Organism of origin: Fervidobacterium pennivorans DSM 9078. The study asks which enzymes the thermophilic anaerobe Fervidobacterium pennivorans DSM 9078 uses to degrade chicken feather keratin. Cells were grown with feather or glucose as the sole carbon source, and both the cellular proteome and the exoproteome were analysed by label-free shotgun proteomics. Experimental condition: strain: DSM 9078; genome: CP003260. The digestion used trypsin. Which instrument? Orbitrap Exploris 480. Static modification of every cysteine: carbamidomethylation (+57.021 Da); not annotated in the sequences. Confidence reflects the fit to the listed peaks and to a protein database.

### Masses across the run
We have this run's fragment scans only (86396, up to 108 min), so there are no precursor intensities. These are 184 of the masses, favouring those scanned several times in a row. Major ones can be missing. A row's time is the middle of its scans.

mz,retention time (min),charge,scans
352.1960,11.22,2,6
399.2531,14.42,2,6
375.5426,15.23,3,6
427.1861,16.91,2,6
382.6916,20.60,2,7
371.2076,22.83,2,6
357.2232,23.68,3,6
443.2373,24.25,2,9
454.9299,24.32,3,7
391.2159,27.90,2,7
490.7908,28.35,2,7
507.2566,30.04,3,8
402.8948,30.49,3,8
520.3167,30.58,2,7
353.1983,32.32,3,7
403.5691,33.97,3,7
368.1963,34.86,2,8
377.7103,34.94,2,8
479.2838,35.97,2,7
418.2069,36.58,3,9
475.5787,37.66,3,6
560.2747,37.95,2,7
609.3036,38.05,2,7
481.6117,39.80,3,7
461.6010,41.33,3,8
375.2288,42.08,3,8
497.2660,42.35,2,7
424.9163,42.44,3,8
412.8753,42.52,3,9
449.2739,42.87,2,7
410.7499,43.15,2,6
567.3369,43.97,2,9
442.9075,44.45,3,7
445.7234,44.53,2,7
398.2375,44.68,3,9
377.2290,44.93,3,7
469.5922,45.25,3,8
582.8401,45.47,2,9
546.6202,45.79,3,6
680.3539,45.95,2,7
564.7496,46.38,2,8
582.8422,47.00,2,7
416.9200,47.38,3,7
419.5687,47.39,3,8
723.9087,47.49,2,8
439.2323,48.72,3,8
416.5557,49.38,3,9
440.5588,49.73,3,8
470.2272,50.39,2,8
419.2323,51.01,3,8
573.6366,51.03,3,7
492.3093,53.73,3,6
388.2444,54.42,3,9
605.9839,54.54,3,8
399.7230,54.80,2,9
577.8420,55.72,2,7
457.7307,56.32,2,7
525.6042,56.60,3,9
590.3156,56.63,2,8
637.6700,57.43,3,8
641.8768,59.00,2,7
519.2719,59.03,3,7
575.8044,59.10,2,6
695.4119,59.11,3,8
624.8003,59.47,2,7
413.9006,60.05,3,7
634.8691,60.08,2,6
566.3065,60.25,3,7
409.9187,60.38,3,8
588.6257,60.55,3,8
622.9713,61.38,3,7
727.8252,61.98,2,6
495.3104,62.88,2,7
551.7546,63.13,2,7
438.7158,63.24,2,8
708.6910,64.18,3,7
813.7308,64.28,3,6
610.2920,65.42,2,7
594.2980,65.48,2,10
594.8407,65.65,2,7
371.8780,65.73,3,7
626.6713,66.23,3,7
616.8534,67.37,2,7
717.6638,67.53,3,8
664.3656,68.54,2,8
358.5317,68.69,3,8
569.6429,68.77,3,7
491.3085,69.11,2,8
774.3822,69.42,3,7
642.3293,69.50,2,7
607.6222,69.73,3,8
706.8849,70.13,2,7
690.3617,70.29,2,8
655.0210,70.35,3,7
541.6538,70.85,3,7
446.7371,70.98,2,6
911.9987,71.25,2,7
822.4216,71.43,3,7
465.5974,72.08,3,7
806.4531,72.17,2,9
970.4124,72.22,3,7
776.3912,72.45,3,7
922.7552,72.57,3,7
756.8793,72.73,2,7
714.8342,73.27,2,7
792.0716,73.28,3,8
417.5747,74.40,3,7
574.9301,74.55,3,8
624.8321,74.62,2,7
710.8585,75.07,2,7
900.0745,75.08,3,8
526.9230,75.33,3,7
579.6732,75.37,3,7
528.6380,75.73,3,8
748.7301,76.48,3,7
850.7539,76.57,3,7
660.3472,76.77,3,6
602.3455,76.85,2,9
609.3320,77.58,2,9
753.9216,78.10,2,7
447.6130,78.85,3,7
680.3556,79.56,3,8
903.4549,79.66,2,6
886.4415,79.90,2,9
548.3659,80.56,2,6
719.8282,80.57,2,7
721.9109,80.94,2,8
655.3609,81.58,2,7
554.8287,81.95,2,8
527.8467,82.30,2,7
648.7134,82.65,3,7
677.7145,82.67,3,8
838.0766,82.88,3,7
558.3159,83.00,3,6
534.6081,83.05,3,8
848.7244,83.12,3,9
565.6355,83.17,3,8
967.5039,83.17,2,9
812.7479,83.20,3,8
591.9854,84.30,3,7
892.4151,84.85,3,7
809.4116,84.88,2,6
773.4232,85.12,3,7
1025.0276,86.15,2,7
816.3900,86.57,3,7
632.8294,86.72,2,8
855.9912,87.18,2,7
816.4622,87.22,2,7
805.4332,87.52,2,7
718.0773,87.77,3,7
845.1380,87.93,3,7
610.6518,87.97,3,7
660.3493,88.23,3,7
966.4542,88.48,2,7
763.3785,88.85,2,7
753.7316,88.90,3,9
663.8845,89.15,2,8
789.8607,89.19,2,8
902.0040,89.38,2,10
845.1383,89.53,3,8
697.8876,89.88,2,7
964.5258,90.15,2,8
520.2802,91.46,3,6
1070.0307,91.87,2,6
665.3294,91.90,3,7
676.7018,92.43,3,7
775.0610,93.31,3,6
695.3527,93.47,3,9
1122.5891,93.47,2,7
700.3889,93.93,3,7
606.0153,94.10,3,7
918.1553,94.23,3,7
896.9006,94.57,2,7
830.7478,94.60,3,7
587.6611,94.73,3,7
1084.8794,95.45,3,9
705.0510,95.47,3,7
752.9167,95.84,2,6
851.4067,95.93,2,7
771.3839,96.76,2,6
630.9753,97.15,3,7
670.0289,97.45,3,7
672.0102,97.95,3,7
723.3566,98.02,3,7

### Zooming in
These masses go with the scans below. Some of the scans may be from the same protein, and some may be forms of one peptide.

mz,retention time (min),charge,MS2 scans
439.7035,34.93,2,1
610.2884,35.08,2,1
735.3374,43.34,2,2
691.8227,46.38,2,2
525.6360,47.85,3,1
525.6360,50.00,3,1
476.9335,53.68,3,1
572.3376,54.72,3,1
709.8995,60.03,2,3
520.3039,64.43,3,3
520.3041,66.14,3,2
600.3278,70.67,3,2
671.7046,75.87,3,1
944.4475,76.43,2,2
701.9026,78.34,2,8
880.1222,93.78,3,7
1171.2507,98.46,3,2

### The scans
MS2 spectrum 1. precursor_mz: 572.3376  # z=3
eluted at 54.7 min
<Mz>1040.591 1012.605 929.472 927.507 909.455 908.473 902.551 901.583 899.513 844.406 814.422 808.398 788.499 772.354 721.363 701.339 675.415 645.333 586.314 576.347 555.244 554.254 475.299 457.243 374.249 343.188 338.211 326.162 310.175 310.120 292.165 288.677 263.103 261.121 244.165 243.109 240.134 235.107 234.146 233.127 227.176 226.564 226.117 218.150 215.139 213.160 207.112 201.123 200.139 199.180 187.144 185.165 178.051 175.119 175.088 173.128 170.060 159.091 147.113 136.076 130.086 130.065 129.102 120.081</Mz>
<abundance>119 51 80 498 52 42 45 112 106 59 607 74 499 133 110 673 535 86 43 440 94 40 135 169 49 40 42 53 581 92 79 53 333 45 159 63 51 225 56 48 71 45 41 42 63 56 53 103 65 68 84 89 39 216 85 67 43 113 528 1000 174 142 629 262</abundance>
Explained peaks: 175.119 y1, 374.249 y3, 475.299 y4, 576.347 y5, 288.677 y5++, 675.415 y6, 338.211 y6++, 788.499 y7, 901.583 y8, 586.314 b5, 701.339 b6, 814.422 b7, 927.507 b8, 1040.591 b9, 899.513 a8
Assignment: RIQGMDIIIVTTAKR
ID confidence: 0.99

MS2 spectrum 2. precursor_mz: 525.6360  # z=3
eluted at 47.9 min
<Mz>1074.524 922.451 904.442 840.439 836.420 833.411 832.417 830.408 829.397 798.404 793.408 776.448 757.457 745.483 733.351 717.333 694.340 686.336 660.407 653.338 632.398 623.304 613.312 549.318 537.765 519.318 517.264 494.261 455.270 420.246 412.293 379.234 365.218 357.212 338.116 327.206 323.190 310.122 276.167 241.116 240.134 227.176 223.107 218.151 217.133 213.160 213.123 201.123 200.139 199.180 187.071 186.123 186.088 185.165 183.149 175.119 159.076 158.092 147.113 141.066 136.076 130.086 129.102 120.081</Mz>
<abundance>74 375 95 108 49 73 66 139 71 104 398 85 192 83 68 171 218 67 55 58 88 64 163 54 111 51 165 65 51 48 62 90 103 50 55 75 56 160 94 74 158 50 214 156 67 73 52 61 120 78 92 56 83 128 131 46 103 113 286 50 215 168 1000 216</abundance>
Explained peaks: 147.113 y1, 218.151 y2, 420.246 y4, 519.318 y5, 632.398 y6, 745.483 y7, 455.270 b4, 717.333 b6, 129.102 y1-H2O, 130.086 y1-NH3, 200.139 y2-H2O, 201.123 y2-NH3, 653.338 b6-CH4SO
Assignment: RIQGM[+15.9949]DIIIVTTAK
ID confidence: 0.99

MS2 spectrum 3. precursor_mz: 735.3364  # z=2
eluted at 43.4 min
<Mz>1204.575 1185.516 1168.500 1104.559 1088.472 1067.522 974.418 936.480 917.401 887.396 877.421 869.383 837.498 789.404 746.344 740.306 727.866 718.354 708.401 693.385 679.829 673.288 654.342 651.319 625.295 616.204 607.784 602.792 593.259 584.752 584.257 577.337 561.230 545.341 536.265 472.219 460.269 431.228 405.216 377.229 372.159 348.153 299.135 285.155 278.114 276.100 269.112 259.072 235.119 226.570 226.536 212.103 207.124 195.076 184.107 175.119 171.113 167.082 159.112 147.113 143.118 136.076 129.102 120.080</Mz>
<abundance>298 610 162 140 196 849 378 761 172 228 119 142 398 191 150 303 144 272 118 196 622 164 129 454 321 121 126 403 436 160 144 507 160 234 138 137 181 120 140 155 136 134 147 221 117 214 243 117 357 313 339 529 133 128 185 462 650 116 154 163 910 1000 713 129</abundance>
Explained peaks: 269.112 y2, 625.295 y6, 887.396 y8, 974.418 y9, 1088.472 y10, 1185.516 y11, 593.259 y11++, 171.113 b2, 285.155 b3, 869.383 y8-H2O, 1168.500 y11-NH3, 584.257 y11-H2O++, 584.752 y11-NH3++, 143.118 a2, 299.135 internal PNS, 561.230 internal PNSFD, 120.080 imm. F, 136.076 imm. Y
Assignment: GLNPNSFDGKGNYS
ID confidence: 0.99

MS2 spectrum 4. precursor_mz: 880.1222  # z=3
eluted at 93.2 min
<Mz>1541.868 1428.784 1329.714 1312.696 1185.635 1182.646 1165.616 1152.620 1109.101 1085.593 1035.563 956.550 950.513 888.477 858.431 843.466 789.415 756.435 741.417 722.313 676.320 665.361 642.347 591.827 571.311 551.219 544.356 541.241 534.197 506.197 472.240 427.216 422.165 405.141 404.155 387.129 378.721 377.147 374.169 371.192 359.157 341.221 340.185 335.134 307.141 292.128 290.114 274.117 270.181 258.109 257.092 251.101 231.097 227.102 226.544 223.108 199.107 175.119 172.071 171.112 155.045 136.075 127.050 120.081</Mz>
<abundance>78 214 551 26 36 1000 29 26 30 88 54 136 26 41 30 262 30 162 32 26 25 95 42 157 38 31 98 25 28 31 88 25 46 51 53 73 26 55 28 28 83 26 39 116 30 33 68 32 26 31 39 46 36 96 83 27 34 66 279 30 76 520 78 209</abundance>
Explained peaks: 175.119 y1, 544.356 y4, 756.435 y6, 378.721 y6++, 843.466 y7, 956.550 y8, 1085.593 y9, 1182.646 y10, 591.827 y10++, 1329.714 y11, 665.361 y11++, 1428.784 y12, 1541.868 y13, 950.513 y16++, 1035.563 y18++, 1109.101 y19++, 1152.620 y20++, 172.071 b2, 335.134 b3, 422.165 b4, 1165.616 y10-NH3, 1312.696 y11-NH3, 155.045 b2-NH3, 404.155 b4-H2O, 405.141 b4-NH3, 551.219 b5-H2O, 722.313 b7-NH3, 307.141 a3, 171.112 internal GL, 199.107 internal PE-CO, 223.108 internal YS-CO, 227.102 internal PE, 231.097 internal TE, 251.101 internal YS, 258.109 internal EQ, 274.117 internal SFG-H2O, 292.128 internal SFG, 340.185 internal PEI, 341.221 internal QLV, 359.157 internal TEQ, 371.192 internal EQL, 374.169 internal FPE, 427.216 internal PEIS, 472.240 internal LTEQ, 120.081 imm. F, 136.075 imm. Y
Assignment: GNYSFGLTEQLVFPEISPDQIKR
ID confidence: 0.99

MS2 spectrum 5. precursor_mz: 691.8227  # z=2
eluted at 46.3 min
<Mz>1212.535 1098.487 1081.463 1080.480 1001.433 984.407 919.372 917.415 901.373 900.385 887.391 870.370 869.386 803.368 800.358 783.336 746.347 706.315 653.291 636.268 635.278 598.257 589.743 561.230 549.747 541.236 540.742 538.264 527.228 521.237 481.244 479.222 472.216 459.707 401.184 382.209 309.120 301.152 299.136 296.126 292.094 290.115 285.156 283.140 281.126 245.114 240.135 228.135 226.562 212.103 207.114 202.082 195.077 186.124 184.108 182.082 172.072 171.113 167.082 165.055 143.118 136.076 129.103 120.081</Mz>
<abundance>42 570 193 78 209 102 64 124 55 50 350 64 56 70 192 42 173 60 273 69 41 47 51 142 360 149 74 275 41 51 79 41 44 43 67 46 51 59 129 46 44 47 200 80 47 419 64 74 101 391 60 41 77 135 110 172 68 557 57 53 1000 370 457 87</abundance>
Compared with scan 3, the neutral mass is about 87.03 Da lighter. Shared peaks include that scan's b2 and b3. Moved by the same mass: that scan's y2 to 182.082 (y1 here), y6 to 538.264 (y5 here), y8 to 800.358 (y7 here), y9 to 887.391 (y8 here), y10 to 1001.433 (y9 here).
Explained peaks: 182.082 y1, 296.126 y2, 481.244 y4, 538.264 y5, 653.291 y6, 800.358 y7, 887.391 y8, 1001.433 y9, 1098.487 y10, 549.747 y10++, 1212.535 y11, 171.113 b2, 285.156 b3, 382.209 b4, 521.237 y5-NH3, 635.278 y6-H2O, 636.268 y6-NH3, 783.336 y7-NH3, 869.386 y8-H2O, 870.370 y8-NH3, 984.407 y9-NH3, 1080.480 y10-H2O, 1081.463 y10-NH3, 540.742 y10-H2O++, 541.236 y10-NH3++, 598.257 y11-NH3++, 479.222 b5-NH3, 143.118 a2, 172.072 internal GN, 184.108 internal NP-CO, 186.124 internal GK, 202.082 internal NS, 212.103 internal NP, 228.135 internal LN, 281.126 internal PNS-H2O, 299.136 internal PNS, 301.152 internal DGK, 561.230 internal PNSFD, 120.081 imm. F, 136.076 imm. Y
Assignment: GLNPNSFDGKGNY
ID confidence: 0.99

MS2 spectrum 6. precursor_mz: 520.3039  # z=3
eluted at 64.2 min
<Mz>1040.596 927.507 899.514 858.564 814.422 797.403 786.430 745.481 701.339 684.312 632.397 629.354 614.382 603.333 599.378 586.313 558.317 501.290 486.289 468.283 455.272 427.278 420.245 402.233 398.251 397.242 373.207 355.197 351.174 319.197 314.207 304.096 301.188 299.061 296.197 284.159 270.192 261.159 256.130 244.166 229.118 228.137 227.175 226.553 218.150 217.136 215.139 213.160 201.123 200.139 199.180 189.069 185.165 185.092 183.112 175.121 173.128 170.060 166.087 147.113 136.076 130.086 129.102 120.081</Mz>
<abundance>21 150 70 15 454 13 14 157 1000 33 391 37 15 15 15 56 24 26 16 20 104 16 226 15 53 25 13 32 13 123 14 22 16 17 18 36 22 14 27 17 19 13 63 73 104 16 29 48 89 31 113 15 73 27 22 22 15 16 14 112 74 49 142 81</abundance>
Against scan 2, this peptide measures about 16.00 Da lighter. The peaks in common include that scan's b4, y1, y2, y4, y6 and y7. Moved by the same mass: that scan's b6 to 701.339.
Explained peaks: 147.113 y1, 218.150 y2, 319.197 y3, 420.245 y4, 632.397 y6, 745.481 y7, 858.564 y8, 270.192 b2, 398.251 b3, 455.272 b4, 228.137 b4++, 586.313 b5, 701.339 b6, 351.174 b6++, 814.422 b7, 927.507 b8, 1040.596 b9, 129.102 y1-H2O, 130.086 y1-NH3, 200.139 y2-H2O, 201.123 y2-NH3, 301.188 y3-H2O, 402.233 y4-H2O, 614.382 y6-H2O, 684.312 b6-NH3, 797.403 b7-NH3, 427.278 a4, 558.317 a5, 786.430 a7, 899.514 a8, 185.165 internal IV-CO, 189.069 internal GM, 199.180 internal II-CO, 213.160 internal IV, 227.175 internal II, 229.118 internal DI, 296.197 internal IVT-H2O, 304.096 internal GMD, 314.207 internal IVT, 373.207 internal VTTA
Assignment: RIQGMDIIIVTTAK
ID confidence: 0.99

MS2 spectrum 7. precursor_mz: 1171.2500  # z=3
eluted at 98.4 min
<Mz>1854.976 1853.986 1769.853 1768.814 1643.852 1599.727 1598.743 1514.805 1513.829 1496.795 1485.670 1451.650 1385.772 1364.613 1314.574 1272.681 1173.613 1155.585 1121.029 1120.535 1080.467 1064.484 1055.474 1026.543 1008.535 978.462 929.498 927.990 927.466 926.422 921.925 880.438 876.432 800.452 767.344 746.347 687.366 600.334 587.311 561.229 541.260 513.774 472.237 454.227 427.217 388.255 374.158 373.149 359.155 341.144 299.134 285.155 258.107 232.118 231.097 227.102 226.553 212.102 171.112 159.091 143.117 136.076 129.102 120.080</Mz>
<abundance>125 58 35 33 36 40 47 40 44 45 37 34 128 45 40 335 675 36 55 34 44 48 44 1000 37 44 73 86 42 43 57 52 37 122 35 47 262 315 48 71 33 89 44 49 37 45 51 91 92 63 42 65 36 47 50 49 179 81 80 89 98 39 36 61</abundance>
Explained peaks: 388.255 y3, 600.334 y5, 687.366 y6, 800.452 y7, 929.498 y8, 1026.543 y9, 513.774 y9++, 1173.613 y10, 587.311 y10++, 1272.681 y11, 1385.772 y12, 1513.829 y13, 171.112 b2, 285.155 b3, 1364.613 b13, 1451.650 b14, 1768.814 b17, 1120.535 b21++, 129.102 y1-H2O, 1008.535 y9-H2O, 1496.795 y13-NH3, 1055.474 b20-NH3++, 143.117 a2, 212.102 internal NP, 227.102 internal PE, 231.097 internal TE, 258.107 internal EQ, 299.134 internal PNS, 341.144 internal PDQ, 359.155 internal TEQ, 427.217 internal PEIS, 454.227 internal PDQI, 472.237 internal LTEQ, 561.229 internal PNSFD, 120.080 imm. F, 136.076 imm. Y, 1121.029 b21++ M+1
Assignment: GLNPNSFDGKGNYSFGLTEQLVFPEISPDQIK
ID confidence: 0.99

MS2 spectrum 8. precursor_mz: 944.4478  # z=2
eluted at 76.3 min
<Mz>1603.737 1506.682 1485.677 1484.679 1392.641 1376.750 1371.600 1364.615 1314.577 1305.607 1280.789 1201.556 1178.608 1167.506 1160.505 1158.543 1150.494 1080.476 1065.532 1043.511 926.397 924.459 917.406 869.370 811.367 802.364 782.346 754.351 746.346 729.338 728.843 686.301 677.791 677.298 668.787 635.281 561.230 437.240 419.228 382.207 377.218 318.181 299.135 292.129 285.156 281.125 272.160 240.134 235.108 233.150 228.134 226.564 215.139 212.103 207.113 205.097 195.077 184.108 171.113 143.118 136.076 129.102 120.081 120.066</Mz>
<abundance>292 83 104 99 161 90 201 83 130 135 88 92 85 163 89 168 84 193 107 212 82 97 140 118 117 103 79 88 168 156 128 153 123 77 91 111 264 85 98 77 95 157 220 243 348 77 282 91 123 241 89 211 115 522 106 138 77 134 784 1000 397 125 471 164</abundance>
Compared with scan 3, the neutral mass is about 418.22 Da heavier. The peaks in common include scan 3's b2 and b3. Shifted by that mass: that scan's y6 to 1043.511 (y10 here), y8 to 1305.607 (y12 here), y9 to 1392.641 (y13 here), y10 to 1506.682 (y14 here), y11 to 1603.737 (y15 here).
Explained peaks: 120.066 y1, 233.150 y2, 437.240 y4, 1043.511 y10, 1158.543 y11, 1305.607 y12, 1392.641 y13, 1506.682 y14, 1603.737 y15, 802.364 y15++, 171.113 b2, 285.156 b3, 382.207 b4, 1201.556 b12, 1364.615 b13, 215.139 y2-H2O, 272.160 y3-H2O, 419.228 y4-H2O, 143.118 a2, 184.108 internal NP-CO, 205.097 internal FG, 207.113 internal SF-CO, 212.103 internal NP, 228.134 internal LN, 235.108 internal SF, 281.125 internal PNS-H2O, 292.129 internal SFG, 299.135 internal PNS, 318.181 internal FGL, 561.230 internal PNSFD, 120.081 imm. F, 136.076 imm. Y
Assignment: GLNPNSFDGKGNYSFGLT
ID confidence: 0.99

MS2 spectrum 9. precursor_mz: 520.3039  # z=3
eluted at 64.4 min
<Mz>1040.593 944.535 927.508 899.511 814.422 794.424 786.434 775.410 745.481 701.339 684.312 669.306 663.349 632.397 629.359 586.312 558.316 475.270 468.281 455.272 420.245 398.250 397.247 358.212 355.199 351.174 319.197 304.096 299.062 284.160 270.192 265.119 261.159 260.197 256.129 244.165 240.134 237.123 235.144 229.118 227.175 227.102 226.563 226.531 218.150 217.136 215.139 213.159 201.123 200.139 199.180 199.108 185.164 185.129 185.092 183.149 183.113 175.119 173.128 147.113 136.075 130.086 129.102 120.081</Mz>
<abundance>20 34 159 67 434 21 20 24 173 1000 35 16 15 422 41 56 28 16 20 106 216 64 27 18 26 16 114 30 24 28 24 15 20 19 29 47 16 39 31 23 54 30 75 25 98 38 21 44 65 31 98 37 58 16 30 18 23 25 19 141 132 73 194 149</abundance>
Same precursor as scan 6 and at about the same time. Shared peaks include scan 6's b8, b9, y1, y2, y3, y4, y6 and y7.
Explained peaks: 147.113 y1, 218.150 y2, 319.197 y3, 420.245 y4, 632.397 y6, 745.481 y7, 270.192 b2, 398.250 b3, 455.272 b4, 586.312 b5, 701.339 b6, 351.174 b6++, 814.422 b7, 927.508 b8, 1040.593 b9, 129.102 y1-H2O, 130.086 y1-NH3, 200.139 y2-H2O, 201.123 y2-NH3, 684.312 b6-NH3, 558.316 a5, 786.434 a7, 899.511 a8, 185.164 internal IV-CO, 199.180 internal II-CO, 213.159 internal IV, 227.175 internal II, 229.118 internal DI, 304.096 internal GMD
Assignment: RIQGMDIIIVTTAK
ID confidence: 0.99

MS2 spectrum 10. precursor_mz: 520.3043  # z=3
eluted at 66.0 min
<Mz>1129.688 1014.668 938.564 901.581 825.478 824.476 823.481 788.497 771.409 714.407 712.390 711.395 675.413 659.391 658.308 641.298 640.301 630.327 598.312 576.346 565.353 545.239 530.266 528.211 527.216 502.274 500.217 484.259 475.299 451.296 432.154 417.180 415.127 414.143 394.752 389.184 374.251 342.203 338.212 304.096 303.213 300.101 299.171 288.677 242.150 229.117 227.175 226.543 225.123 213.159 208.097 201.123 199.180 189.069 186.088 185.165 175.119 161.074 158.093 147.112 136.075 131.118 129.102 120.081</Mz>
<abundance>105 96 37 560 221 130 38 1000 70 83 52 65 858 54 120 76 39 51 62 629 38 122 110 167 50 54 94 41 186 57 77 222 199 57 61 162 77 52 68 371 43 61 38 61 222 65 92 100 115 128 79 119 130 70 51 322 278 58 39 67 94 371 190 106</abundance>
Against scan 1, the neutral mass is about 156.10 Da lighter. The peaks in common include scan 1's y3, y4, y5, y5++, y6, y6++, y7 and y8. Moved by the same mass: scan 1's b6 to 545.239 (b5 here), b8 to 771.409 (b7 here).
Explained peaks: 175.119 y1, 303.213 y2, 374.251 y3, 475.299 y4, 576.346 y5, 288.677 y5++, 675.413 y6, 338.212 y6++, 788.497 y7, 394.752 y7++, 901.581 y8, 451.296 y8++, 1014.668 y9, 1129.688 y10, 565.353 y10++, 242.150 b2, 299.171 b3, 545.239 b5, 771.409 b7, 158.093 y1-NH3, 714.407 y13-H2O++, 225.123 b2-NH3, 528.211 b5-NH3, 641.298 b6-NH3, 161.074 internal GM-CO, 185.165 internal IV-CO, 186.088 internal QG, 189.069 internal GM, 199.180 internal II-CO, 201.123 internal VT, 213.159 internal IV, 227.175 internal II, 229.117 internal DI, 304.096 internal GMD, 342.203 internal DII, 417.180 internal GMDI, 432.154 internal QGMD
Assignment: IQGMDIIIVTTAKR
ID confidence: 0.99

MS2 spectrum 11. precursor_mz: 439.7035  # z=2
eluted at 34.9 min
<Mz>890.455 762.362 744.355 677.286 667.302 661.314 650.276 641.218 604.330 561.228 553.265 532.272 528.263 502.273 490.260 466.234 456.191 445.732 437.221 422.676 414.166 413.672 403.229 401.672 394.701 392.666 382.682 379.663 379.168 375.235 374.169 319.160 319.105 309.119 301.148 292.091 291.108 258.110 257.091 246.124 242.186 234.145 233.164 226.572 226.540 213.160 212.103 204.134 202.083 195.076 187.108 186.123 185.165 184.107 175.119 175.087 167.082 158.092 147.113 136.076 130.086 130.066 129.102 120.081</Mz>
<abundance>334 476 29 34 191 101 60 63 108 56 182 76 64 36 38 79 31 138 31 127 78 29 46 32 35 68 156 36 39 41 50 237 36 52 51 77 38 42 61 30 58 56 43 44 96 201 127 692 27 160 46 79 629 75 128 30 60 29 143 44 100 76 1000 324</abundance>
Explained peaks: 147.113 y1, 204.134 y2, 319.160 y3, 553.265 y5, 667.302 y6, 382.682 y7++, 212.103 b2, 129.102 y1-H2O, 130.086 y1-NH3, 186.123 y2-H2O, 187.108 y2-NH3, 301.148 y3-H2O, 650.276 y6-NH3, 374.169 y7-NH3++, 195.076 b2-NH3, 309.119 b3-NH3, 184.107 a2, 561.228 internal PNSFD, 120.081 imm. F
Assignment: NPNSFDGK
ID confidence: 0.99

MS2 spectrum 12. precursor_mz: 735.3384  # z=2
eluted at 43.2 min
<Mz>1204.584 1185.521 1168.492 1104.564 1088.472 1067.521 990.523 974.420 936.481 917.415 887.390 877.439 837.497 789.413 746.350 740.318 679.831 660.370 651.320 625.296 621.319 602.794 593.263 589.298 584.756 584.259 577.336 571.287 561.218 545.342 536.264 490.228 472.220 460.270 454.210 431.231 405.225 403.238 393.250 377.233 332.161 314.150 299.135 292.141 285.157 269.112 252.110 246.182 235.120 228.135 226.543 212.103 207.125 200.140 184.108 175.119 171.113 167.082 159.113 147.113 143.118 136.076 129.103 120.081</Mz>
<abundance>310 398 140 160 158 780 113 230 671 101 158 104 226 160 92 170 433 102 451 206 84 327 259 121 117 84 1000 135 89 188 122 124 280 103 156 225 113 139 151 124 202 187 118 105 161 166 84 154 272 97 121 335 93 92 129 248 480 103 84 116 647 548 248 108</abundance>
The same precursor as scan 3 and at about the same time. Recurring here: scan 3's b3, y2, y6, y8, y9, y10, y11 and y11++.
Explained peaks: 269.112 y2, 625.296 y6, 740.318 y7, 887.390 y8, 974.420 y9, 1088.472 y10, 1185.521 y11, 593.263 y11++, 171.113 b2, 285.157 b3, 1168.492 y11-NH3, 584.259 y11-H2O++, 584.756 y11-NH3++, 143.118 a2, 299.135 internal PNS, 120.081 imm. F, 136.076 imm. Y
Assignment: GLNPNSFDGKGNYS
ID confidence: 0.99

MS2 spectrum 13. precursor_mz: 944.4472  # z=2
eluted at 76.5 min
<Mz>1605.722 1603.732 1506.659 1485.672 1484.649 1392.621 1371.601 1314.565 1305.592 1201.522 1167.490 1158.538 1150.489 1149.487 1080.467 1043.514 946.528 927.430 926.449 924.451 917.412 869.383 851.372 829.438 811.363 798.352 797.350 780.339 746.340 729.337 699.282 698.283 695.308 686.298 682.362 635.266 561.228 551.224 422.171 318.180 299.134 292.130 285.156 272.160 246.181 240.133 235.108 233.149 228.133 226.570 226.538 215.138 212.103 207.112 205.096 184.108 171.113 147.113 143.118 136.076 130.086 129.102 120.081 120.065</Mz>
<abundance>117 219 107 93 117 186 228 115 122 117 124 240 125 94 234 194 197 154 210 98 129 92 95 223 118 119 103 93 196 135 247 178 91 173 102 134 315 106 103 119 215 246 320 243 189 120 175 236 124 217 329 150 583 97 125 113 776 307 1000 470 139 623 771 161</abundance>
The same precursor as scan 8 and at about the same time. The peaks in common include that scan's y1, y2, y10, y11, y12, y13, y14 and y15.
Explained peaks: 120.065 y1, 233.149 y2, 1043.514 y10, 1158.538 y11, 1305.592 y12, 1392.621 y13, 1506.659 y14, 1603.732 y15, 171.113 b2, 285.156 b3, 215.138 y2-H2O, 272.160 y3-H2O, 143.118 a2, 292.130 internal SFG, 299.134 internal PNS, 318.180 internal FGL, 561.228 internal PNSFD, 120.081 imm. F, 136.076 imm. Y
Assignment: GLNPNSFDGKGNYSFGLT
ID confidence: 0.99

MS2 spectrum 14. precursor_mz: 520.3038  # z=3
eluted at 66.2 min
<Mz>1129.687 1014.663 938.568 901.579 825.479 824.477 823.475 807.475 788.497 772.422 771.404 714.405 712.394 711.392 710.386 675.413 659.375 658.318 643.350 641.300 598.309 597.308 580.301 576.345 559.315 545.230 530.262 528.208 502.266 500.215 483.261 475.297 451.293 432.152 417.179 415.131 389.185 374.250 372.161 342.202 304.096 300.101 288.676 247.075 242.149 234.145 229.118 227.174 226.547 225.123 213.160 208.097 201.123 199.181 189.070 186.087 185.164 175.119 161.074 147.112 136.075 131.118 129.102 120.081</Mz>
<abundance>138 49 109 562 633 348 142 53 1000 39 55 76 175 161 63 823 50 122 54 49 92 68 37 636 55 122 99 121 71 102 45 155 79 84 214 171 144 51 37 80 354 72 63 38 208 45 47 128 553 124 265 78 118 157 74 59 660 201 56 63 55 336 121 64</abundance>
Same precursor as scan 10 and at about the same time. The peaks in common include scan 10's y5, y5++, y6, y7, y8, y8++, y9 and y10.
Explained peaks: 175.119 y1, 374.250 y3, 475.297 y4, 576.345 y5, 288.676 y5++, 675.413 y6, 788.497 y7, 901.579 y8, 451.293 y8++, 1014.663 y9, 1129.687 y10, 659.375 y12++, 242.149 b2, 545.230 b5, 658.318 b6, 771.404 b7, 559.315 y5-NH3, 714.405 y13-H2O++, 225.123 b2-NH3, 528.208 b5-NH3, 641.300 b6-NH3, 161.074 internal GM-CO, 185.164 internal IV-CO, 186.087 internal QG, 189.070 internal GM, 199.181 internal II-CO, 201.123 internal VT, 213.160 internal IV, 227.174 internal II, 229.118 internal DI, 247.075 internal MD, 304.096 internal GMD, 342.202 internal DII, 417.179 internal GMDI, 432.152 internal QGMD
Assignment: IQGMDIIIVTTAKR
ID confidence: 0.99

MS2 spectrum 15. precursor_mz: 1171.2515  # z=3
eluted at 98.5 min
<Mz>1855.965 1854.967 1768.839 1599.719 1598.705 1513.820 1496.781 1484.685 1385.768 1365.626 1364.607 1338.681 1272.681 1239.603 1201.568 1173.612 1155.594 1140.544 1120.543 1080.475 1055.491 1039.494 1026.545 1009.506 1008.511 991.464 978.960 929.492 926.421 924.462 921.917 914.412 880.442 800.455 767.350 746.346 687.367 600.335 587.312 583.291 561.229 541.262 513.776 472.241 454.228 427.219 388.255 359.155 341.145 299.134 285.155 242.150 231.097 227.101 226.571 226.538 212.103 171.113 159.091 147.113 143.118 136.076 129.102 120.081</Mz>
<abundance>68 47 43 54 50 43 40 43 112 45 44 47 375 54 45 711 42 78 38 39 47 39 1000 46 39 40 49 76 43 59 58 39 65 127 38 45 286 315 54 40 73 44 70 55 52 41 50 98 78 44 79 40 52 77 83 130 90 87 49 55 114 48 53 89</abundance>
Same precursor as scan 7 and at about the same time. The peaks in common include scan 7's y8, y9, y9++, y10, y10++, y11, y12 and y13.
Explained peaks: 147.113 y1, 388.255 y3, 600.335 y5, 687.367 y6, 800.455 y7, 929.492 y8, 1026.545 y9, 513.776 y9++, 1173.612 y10, 587.312 y10++, 1272.681 y11, 1385.768 y12, 1513.820 y13, 171.113 b2, 285.155 b3, 1201.568 b12, 1768.839 b17, 1120.543 b21++, 129.102 y1-H2O, 1155.594 y10-H2O, 143.118 a2, 212.103 internal NP, 227.101 internal PE, 231.097 internal TE, 242.150 internal QL, 299.134 internal PNS, 341.145 internal PDQ, 359.155 internal TEQ, 427.219 internal PEIS, 454.228 internal PDQI, 472.241 internal LTEQ, 561.229 internal PNSFD, 120.081 imm. F, 136.076 imm. Y
Assignment: GLNPNSFDGKGNYSFGLTEQLVFPEISPDQIK
ID confidence: 0.99

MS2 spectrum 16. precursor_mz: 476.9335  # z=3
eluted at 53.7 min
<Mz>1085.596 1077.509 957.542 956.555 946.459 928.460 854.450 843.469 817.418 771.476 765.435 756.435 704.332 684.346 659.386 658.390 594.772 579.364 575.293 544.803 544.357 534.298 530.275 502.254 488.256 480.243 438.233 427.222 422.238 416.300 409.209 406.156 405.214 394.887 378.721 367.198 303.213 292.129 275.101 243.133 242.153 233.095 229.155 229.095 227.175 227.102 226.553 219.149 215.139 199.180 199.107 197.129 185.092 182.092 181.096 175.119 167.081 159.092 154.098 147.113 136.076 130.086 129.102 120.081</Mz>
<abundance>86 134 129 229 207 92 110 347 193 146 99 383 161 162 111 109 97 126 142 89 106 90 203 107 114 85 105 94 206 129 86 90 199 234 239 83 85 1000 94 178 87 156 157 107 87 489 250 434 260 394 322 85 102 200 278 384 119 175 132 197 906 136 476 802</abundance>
Compared with scan 4, the neutral mass is about 1209.57 Da lighter. Recurring here: scan 4's y1, y4, y6, y6++, y7, y8 and y9.
Explained peaks: 175.119 y1, 303.213 y2, 416.300 y3, 544.357 y4, 659.386 y5, 756.435 y6, 378.721 y6++, 843.469 y7, 422.238 y7++, 956.555 y8, 1085.596 y9, 394.887 y10+++, 534.298 y9-H2O++, 219.149 a2, 427.222 internal PEIS, 120.081 imm. F
Assignment: VFPEISPDQIKR
ID confidence: 0.99

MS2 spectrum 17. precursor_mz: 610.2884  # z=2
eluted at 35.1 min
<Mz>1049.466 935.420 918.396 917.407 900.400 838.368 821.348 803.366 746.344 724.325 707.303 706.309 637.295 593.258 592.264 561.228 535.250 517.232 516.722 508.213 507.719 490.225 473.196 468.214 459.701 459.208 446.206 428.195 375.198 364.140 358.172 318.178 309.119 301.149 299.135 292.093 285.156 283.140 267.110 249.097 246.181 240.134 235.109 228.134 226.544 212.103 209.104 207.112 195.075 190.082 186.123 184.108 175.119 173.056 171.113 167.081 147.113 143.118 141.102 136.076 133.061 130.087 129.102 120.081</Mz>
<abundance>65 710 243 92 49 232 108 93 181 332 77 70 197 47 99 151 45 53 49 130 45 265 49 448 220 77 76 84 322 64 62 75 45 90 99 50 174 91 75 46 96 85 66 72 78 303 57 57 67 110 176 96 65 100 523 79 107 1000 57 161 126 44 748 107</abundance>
Compared with scan 5, this peptide measures about 163.07 Da lighter. Recurring here: scan 5's b2 and b3. Shifted by that mass: that scan's y2 to 133.061 (y1 here), y4 to 318.178 (y3 here), y5 to 375.198 (y4 here), y6 to 490.225 (y5 here), y7 to 637.295 (y6 here).
Explained peaks: 133.061 y1, 190.082 y2, 318.178 y3, 375.198 y4, 490.225 y5, 637.295 y6, 724.325 y7, 838.368 y8, 935.420 y9, 468.214 y9++, 1049.466 y10, 171.113 b2, 285.156 b3, 173.056 y2-NH3, 301.149 y3-NH3, 358.172 y4-NH3, 473.196 y5-NH3, 706.309 y7-H2O, 707.303 y7-NH3, 821.348 y8-NH3, 917.407 y9-H2O, 918.396 y9-NH3, 459.208 y9-H2O++, 459.701 y9-NH3++, 516.722 y10-NH3++, 143.118 a2, 184.108 internal NP-CO, 186.123 internal GK, 207.112 internal SF-CO, 212.103 internal NP, 228.134 internal LN, 235.109 internal SF, 299.135 internal PNS, 446.206 internal PNSF, 561.228 internal PNSFD, 120.081 imm. F
Assignment: GLNPNSFDGKGN
ID confidence: 0.99

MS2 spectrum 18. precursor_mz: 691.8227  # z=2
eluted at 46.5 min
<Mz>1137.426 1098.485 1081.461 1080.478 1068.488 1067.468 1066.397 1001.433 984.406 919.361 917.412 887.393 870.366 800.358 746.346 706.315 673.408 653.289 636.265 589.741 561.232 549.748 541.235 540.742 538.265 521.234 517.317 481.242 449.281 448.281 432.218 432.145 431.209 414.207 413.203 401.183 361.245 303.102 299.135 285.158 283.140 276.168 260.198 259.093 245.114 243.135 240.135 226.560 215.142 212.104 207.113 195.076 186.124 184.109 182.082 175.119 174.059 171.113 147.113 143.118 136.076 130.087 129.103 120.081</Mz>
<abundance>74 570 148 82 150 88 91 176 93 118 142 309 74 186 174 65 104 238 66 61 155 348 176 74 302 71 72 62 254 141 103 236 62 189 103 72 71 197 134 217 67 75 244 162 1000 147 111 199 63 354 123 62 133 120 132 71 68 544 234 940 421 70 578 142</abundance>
The same precursor as scan 5 and at about the same time. Recurring here: scan 5's y4, y5, y6, y7, y8, y9, y10 and y10++.
Explained peaks: 182.082 y1, 481.242 y4, 538.265 y5, 653.289 y6, 800.358 y7, 887.393 y8, 1001.433 y9, 1098.485 y10, 549.748 y10++, 171.113 b2, 285.158 b3, 521.234 y5-NH3, 636.265 y6-NH3, 870.366 y8-NH3, 984.406 y9-NH3, 1080.478 y10-H2O, 1081.461 y10-NH3, 540.742 y10-H2O++, 541.235 y10-NH3++, 143.118 a2, 184.109 internal NP-CO, 186.124 internal GK, 212.104 internal NP, 299.135 internal PNS, 561.232 internal PNSFD, 120.081 imm. F, 136.076 imm. Y
Assignment: GLNPNSFDGKGNY
ID confidence: 0.99

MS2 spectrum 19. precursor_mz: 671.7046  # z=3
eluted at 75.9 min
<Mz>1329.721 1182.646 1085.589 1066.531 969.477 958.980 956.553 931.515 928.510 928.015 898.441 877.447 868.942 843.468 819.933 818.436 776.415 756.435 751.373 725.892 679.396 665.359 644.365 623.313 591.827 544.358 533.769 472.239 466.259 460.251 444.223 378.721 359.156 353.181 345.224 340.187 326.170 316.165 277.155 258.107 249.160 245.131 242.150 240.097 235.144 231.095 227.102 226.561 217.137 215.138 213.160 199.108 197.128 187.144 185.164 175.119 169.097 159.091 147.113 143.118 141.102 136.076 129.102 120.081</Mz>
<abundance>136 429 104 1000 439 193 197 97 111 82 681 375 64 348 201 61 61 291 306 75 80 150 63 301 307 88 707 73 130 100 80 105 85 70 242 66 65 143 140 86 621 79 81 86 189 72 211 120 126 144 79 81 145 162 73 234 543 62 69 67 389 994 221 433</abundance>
Relative to scan 16, the neutral mass is about 584.31 Da heavier. The peaks in common include that scan's y1, y4, y6, y6++, y7, y8 and y9.
Explained peaks: 175.119 y1, 544.358 y4, 756.435 y6, 378.721 y6++, 843.468 y7, 956.553 y8, 1085.589 y9, 1182.646 y10, 591.827 y10++, 1329.721 y11, 665.359 y11++, 215.138 b2, 472.239 b4, 928.510 b8, 197.128 b2-H2O, 326.170 b3-H2O, 187.144 a2, 340.187 internal PEI, 359.156 internal TEQ, 120.081 imm. F
Assignment: LTEQLVFPEISPDQIKR
ID confidence: 0.99

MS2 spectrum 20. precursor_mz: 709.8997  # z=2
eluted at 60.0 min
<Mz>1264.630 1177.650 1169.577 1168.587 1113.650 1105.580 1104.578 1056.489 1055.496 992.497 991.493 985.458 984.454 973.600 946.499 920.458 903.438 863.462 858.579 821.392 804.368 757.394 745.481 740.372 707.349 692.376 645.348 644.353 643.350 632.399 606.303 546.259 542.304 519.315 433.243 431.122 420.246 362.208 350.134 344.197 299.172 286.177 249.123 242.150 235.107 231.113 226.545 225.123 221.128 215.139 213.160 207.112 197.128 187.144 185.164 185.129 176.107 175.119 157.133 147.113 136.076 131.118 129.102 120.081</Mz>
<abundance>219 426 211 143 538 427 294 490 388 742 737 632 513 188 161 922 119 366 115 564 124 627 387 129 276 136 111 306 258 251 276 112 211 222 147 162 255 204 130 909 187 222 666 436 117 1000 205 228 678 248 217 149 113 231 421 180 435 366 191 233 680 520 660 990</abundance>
Against scan 2, the neutral mass is about 156.10 Da lighter. The peaks in common include that scan's y1, y4, y5, y6 and y7. Shifted by that mass: scan 2's b4 to 299.172 (b3 here).
Explained peaks: 147.113 y1, 420.246 y4, 519.315 y5, 632.399 y6, 745.481 y7, 973.600 y9, 1177.650 y11, 242.150 b2, 299.172 b3, 129.102 y1-H2O, 1113.650 y11-CH4SO, 644.353 y12-H2O++, 225.123 b2-NH3
Assignment: IQGM[+15.9949]DIIIVTTAK
ID confidence: 0.90
Looks chimeric with: FTLAYNTGNLM[+15.9949]R [z=2] - 175.119 y1, 249.123 b2, 362.208 b3, 433.243 b4, 606.303 y5, 707.349 y6, 821.392 y7, 984.454 y8, 1055.496 y9, 1168.587 y10

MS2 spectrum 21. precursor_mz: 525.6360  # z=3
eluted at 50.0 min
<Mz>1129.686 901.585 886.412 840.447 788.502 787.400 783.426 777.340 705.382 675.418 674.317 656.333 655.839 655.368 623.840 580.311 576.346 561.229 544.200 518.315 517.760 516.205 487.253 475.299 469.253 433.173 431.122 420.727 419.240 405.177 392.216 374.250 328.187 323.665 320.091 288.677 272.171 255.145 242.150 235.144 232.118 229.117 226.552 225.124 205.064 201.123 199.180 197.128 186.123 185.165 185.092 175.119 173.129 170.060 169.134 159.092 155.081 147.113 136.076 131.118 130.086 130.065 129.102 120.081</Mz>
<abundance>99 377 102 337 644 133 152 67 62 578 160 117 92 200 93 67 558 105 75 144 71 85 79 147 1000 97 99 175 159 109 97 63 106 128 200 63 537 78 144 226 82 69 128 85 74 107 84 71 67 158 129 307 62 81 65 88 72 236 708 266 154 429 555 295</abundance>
Relative to scan 10, the neutral mass is about 16.00 Da heavier. Recurring here: scan 10's y3, y4, y5, y5++, y6, y7, y8 and y10. Moved by the same mass: that scan's b5 to 561.229, b7 to 787.400.
Explained peaks: 175.119 y1, 374.250 y3, 475.299 y4, 576.346 y5, 288.677 y5++, 675.418 y6, 788.502 y7, 901.585 y8, 1129.686 y10, 242.150 b2, 561.229 b5, 674.317 b6, 787.400 b7, 225.124 b2-NH3, 544.200 b5-NH3, 320.091 internal GM[+15.9949]D, 433.173 internal GM[+15.9949]DI
Assignment: IQGM[+15.9949]DIIIVTTAKR
ID confidence: 0.99

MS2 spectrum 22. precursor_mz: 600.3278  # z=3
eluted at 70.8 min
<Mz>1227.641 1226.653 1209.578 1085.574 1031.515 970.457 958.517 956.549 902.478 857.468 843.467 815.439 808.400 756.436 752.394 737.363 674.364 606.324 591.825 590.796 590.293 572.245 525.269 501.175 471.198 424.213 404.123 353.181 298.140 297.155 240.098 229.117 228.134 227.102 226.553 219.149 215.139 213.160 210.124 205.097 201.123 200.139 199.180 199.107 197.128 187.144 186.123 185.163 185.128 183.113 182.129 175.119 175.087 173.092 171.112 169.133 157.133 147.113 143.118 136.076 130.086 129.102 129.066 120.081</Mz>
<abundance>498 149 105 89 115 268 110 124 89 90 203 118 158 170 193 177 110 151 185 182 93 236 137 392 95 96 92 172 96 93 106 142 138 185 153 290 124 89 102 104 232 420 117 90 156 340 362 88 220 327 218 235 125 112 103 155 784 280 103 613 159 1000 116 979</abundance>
Relative to scan 19, the neutral mass is about 214.13 Da lighter. The peaks in common include that scan's y1, y6, y7, y8 and y10++.
Explained peaks: 175.119 y1, 756.436 y6, 843.467 y7, 956.549 y8, 591.825 y10++, 200.139 y3-NH3++, 240.098 b2-H2O, 353.181 b3-H2O, 120.081 imm. F
Assignment: EQLVFPEISPDQIKR
ID confidence: 0.90

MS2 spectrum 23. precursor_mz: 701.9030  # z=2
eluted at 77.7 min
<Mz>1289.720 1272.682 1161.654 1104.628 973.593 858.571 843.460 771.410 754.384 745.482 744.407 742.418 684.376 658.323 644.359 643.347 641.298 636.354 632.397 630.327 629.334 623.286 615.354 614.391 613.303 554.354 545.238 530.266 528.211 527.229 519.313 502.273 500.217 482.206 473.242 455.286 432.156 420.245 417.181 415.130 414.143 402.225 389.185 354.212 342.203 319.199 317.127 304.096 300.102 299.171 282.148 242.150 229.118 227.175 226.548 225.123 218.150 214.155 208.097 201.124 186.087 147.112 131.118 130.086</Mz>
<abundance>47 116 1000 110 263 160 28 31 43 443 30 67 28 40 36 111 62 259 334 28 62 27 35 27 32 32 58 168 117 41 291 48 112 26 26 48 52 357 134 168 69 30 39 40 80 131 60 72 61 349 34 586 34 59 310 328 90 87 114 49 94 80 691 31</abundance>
Against scan 20, this peptide measures about 15.99 Da lighter. Recurring here: scan 20's b2, b3, y1, y4, y5, y6, y7 and y9. Shifted by that mass: that scan's y11 to 1161.654.
Explained peaks: 147.112 y1, 218.150 y2, 319.199 y3, 420.245 y4, 519.313 y5, 632.397 y6, 745.482 y7, 858.571 y8, 973.593 y9, 1104.628 y10, 1161.654 y11, 1289.720 y12, 242.150 b2, 299.171 b3, 545.238 b5, 658.323 b6, 771.410 b7, 130.086 y1-NH3, 201.124 y2-NH3, 614.391 y6-H2O, 1272.682 y12-NH3, 636.354 y12-H2O++, 225.123 b2-NH3, 282.148 b3-NH3, 527.229 b5-H2O, 528.211 b5-NH3, 641.298 b6-NH3, 754.384 b7-NH3, 214.155 a2, 630.327 a6, 186.087 internal QG, 227.175 internal II, 229.118 internal DI, 304.096 internal GMD, 317.127 internal QGM, 342.203 internal DII, 417.181 internal GMDI, 432.156 internal QGMD, 455.286 internal DIII, 473.242 internal MDII
Assignment: IQGMDIIIVTTAK
ID confidence: 0.99

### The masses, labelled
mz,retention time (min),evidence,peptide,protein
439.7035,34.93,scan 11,NPNSFDGK,rplE
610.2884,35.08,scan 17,GLNPNSFDGKGN,rplE
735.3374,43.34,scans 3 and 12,GLNPNSFDGKGNYS,rplE
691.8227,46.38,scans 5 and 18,GLNPNSFDGKGNY,rplE
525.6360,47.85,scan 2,RIQGM[+15.9949]DIIIVTTAK,rplE
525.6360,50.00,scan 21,IQGM[+15.9949]DIIIVTTAKR,rplE
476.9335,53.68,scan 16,VFPEISPDQIKR,rplE
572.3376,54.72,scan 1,RIQGMDIIIVTTAKR,rplE
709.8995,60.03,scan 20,IQGM[+15.9949]DIIIVTTAK,rplE
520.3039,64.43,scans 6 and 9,RIQGMDIIIVTTAK,rplE
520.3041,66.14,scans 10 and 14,IQGMDIIIVTTAKR,rplE
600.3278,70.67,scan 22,EQLVFPEISPDQIKR,rplE
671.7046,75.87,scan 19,LTEQLVFPEISPDQIKR,rplE
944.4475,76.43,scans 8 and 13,GLNPNSFDGKGNYSFGLT,rplE
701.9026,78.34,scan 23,IQGMDIIIVTTAK,rplE
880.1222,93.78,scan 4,GNYSFGLTEQLVFPEISPDQIKR,rplE
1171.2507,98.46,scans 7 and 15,GLNPNSFDGKGNYSFGLTEQLVFPEISPDQIK,rplE

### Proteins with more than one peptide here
- Scans 1, 2, 3, 4, 5, 6, 7, 8, 9, 10, 11, 12, 13, 14, 15, 16, 17, 18, 19, 20, 21, 22 and 23: 14 peptides of Large ribosomal subunit protein uL5 (rplE, H9UD85). These scans cover residues 120-166 of its 184 residues.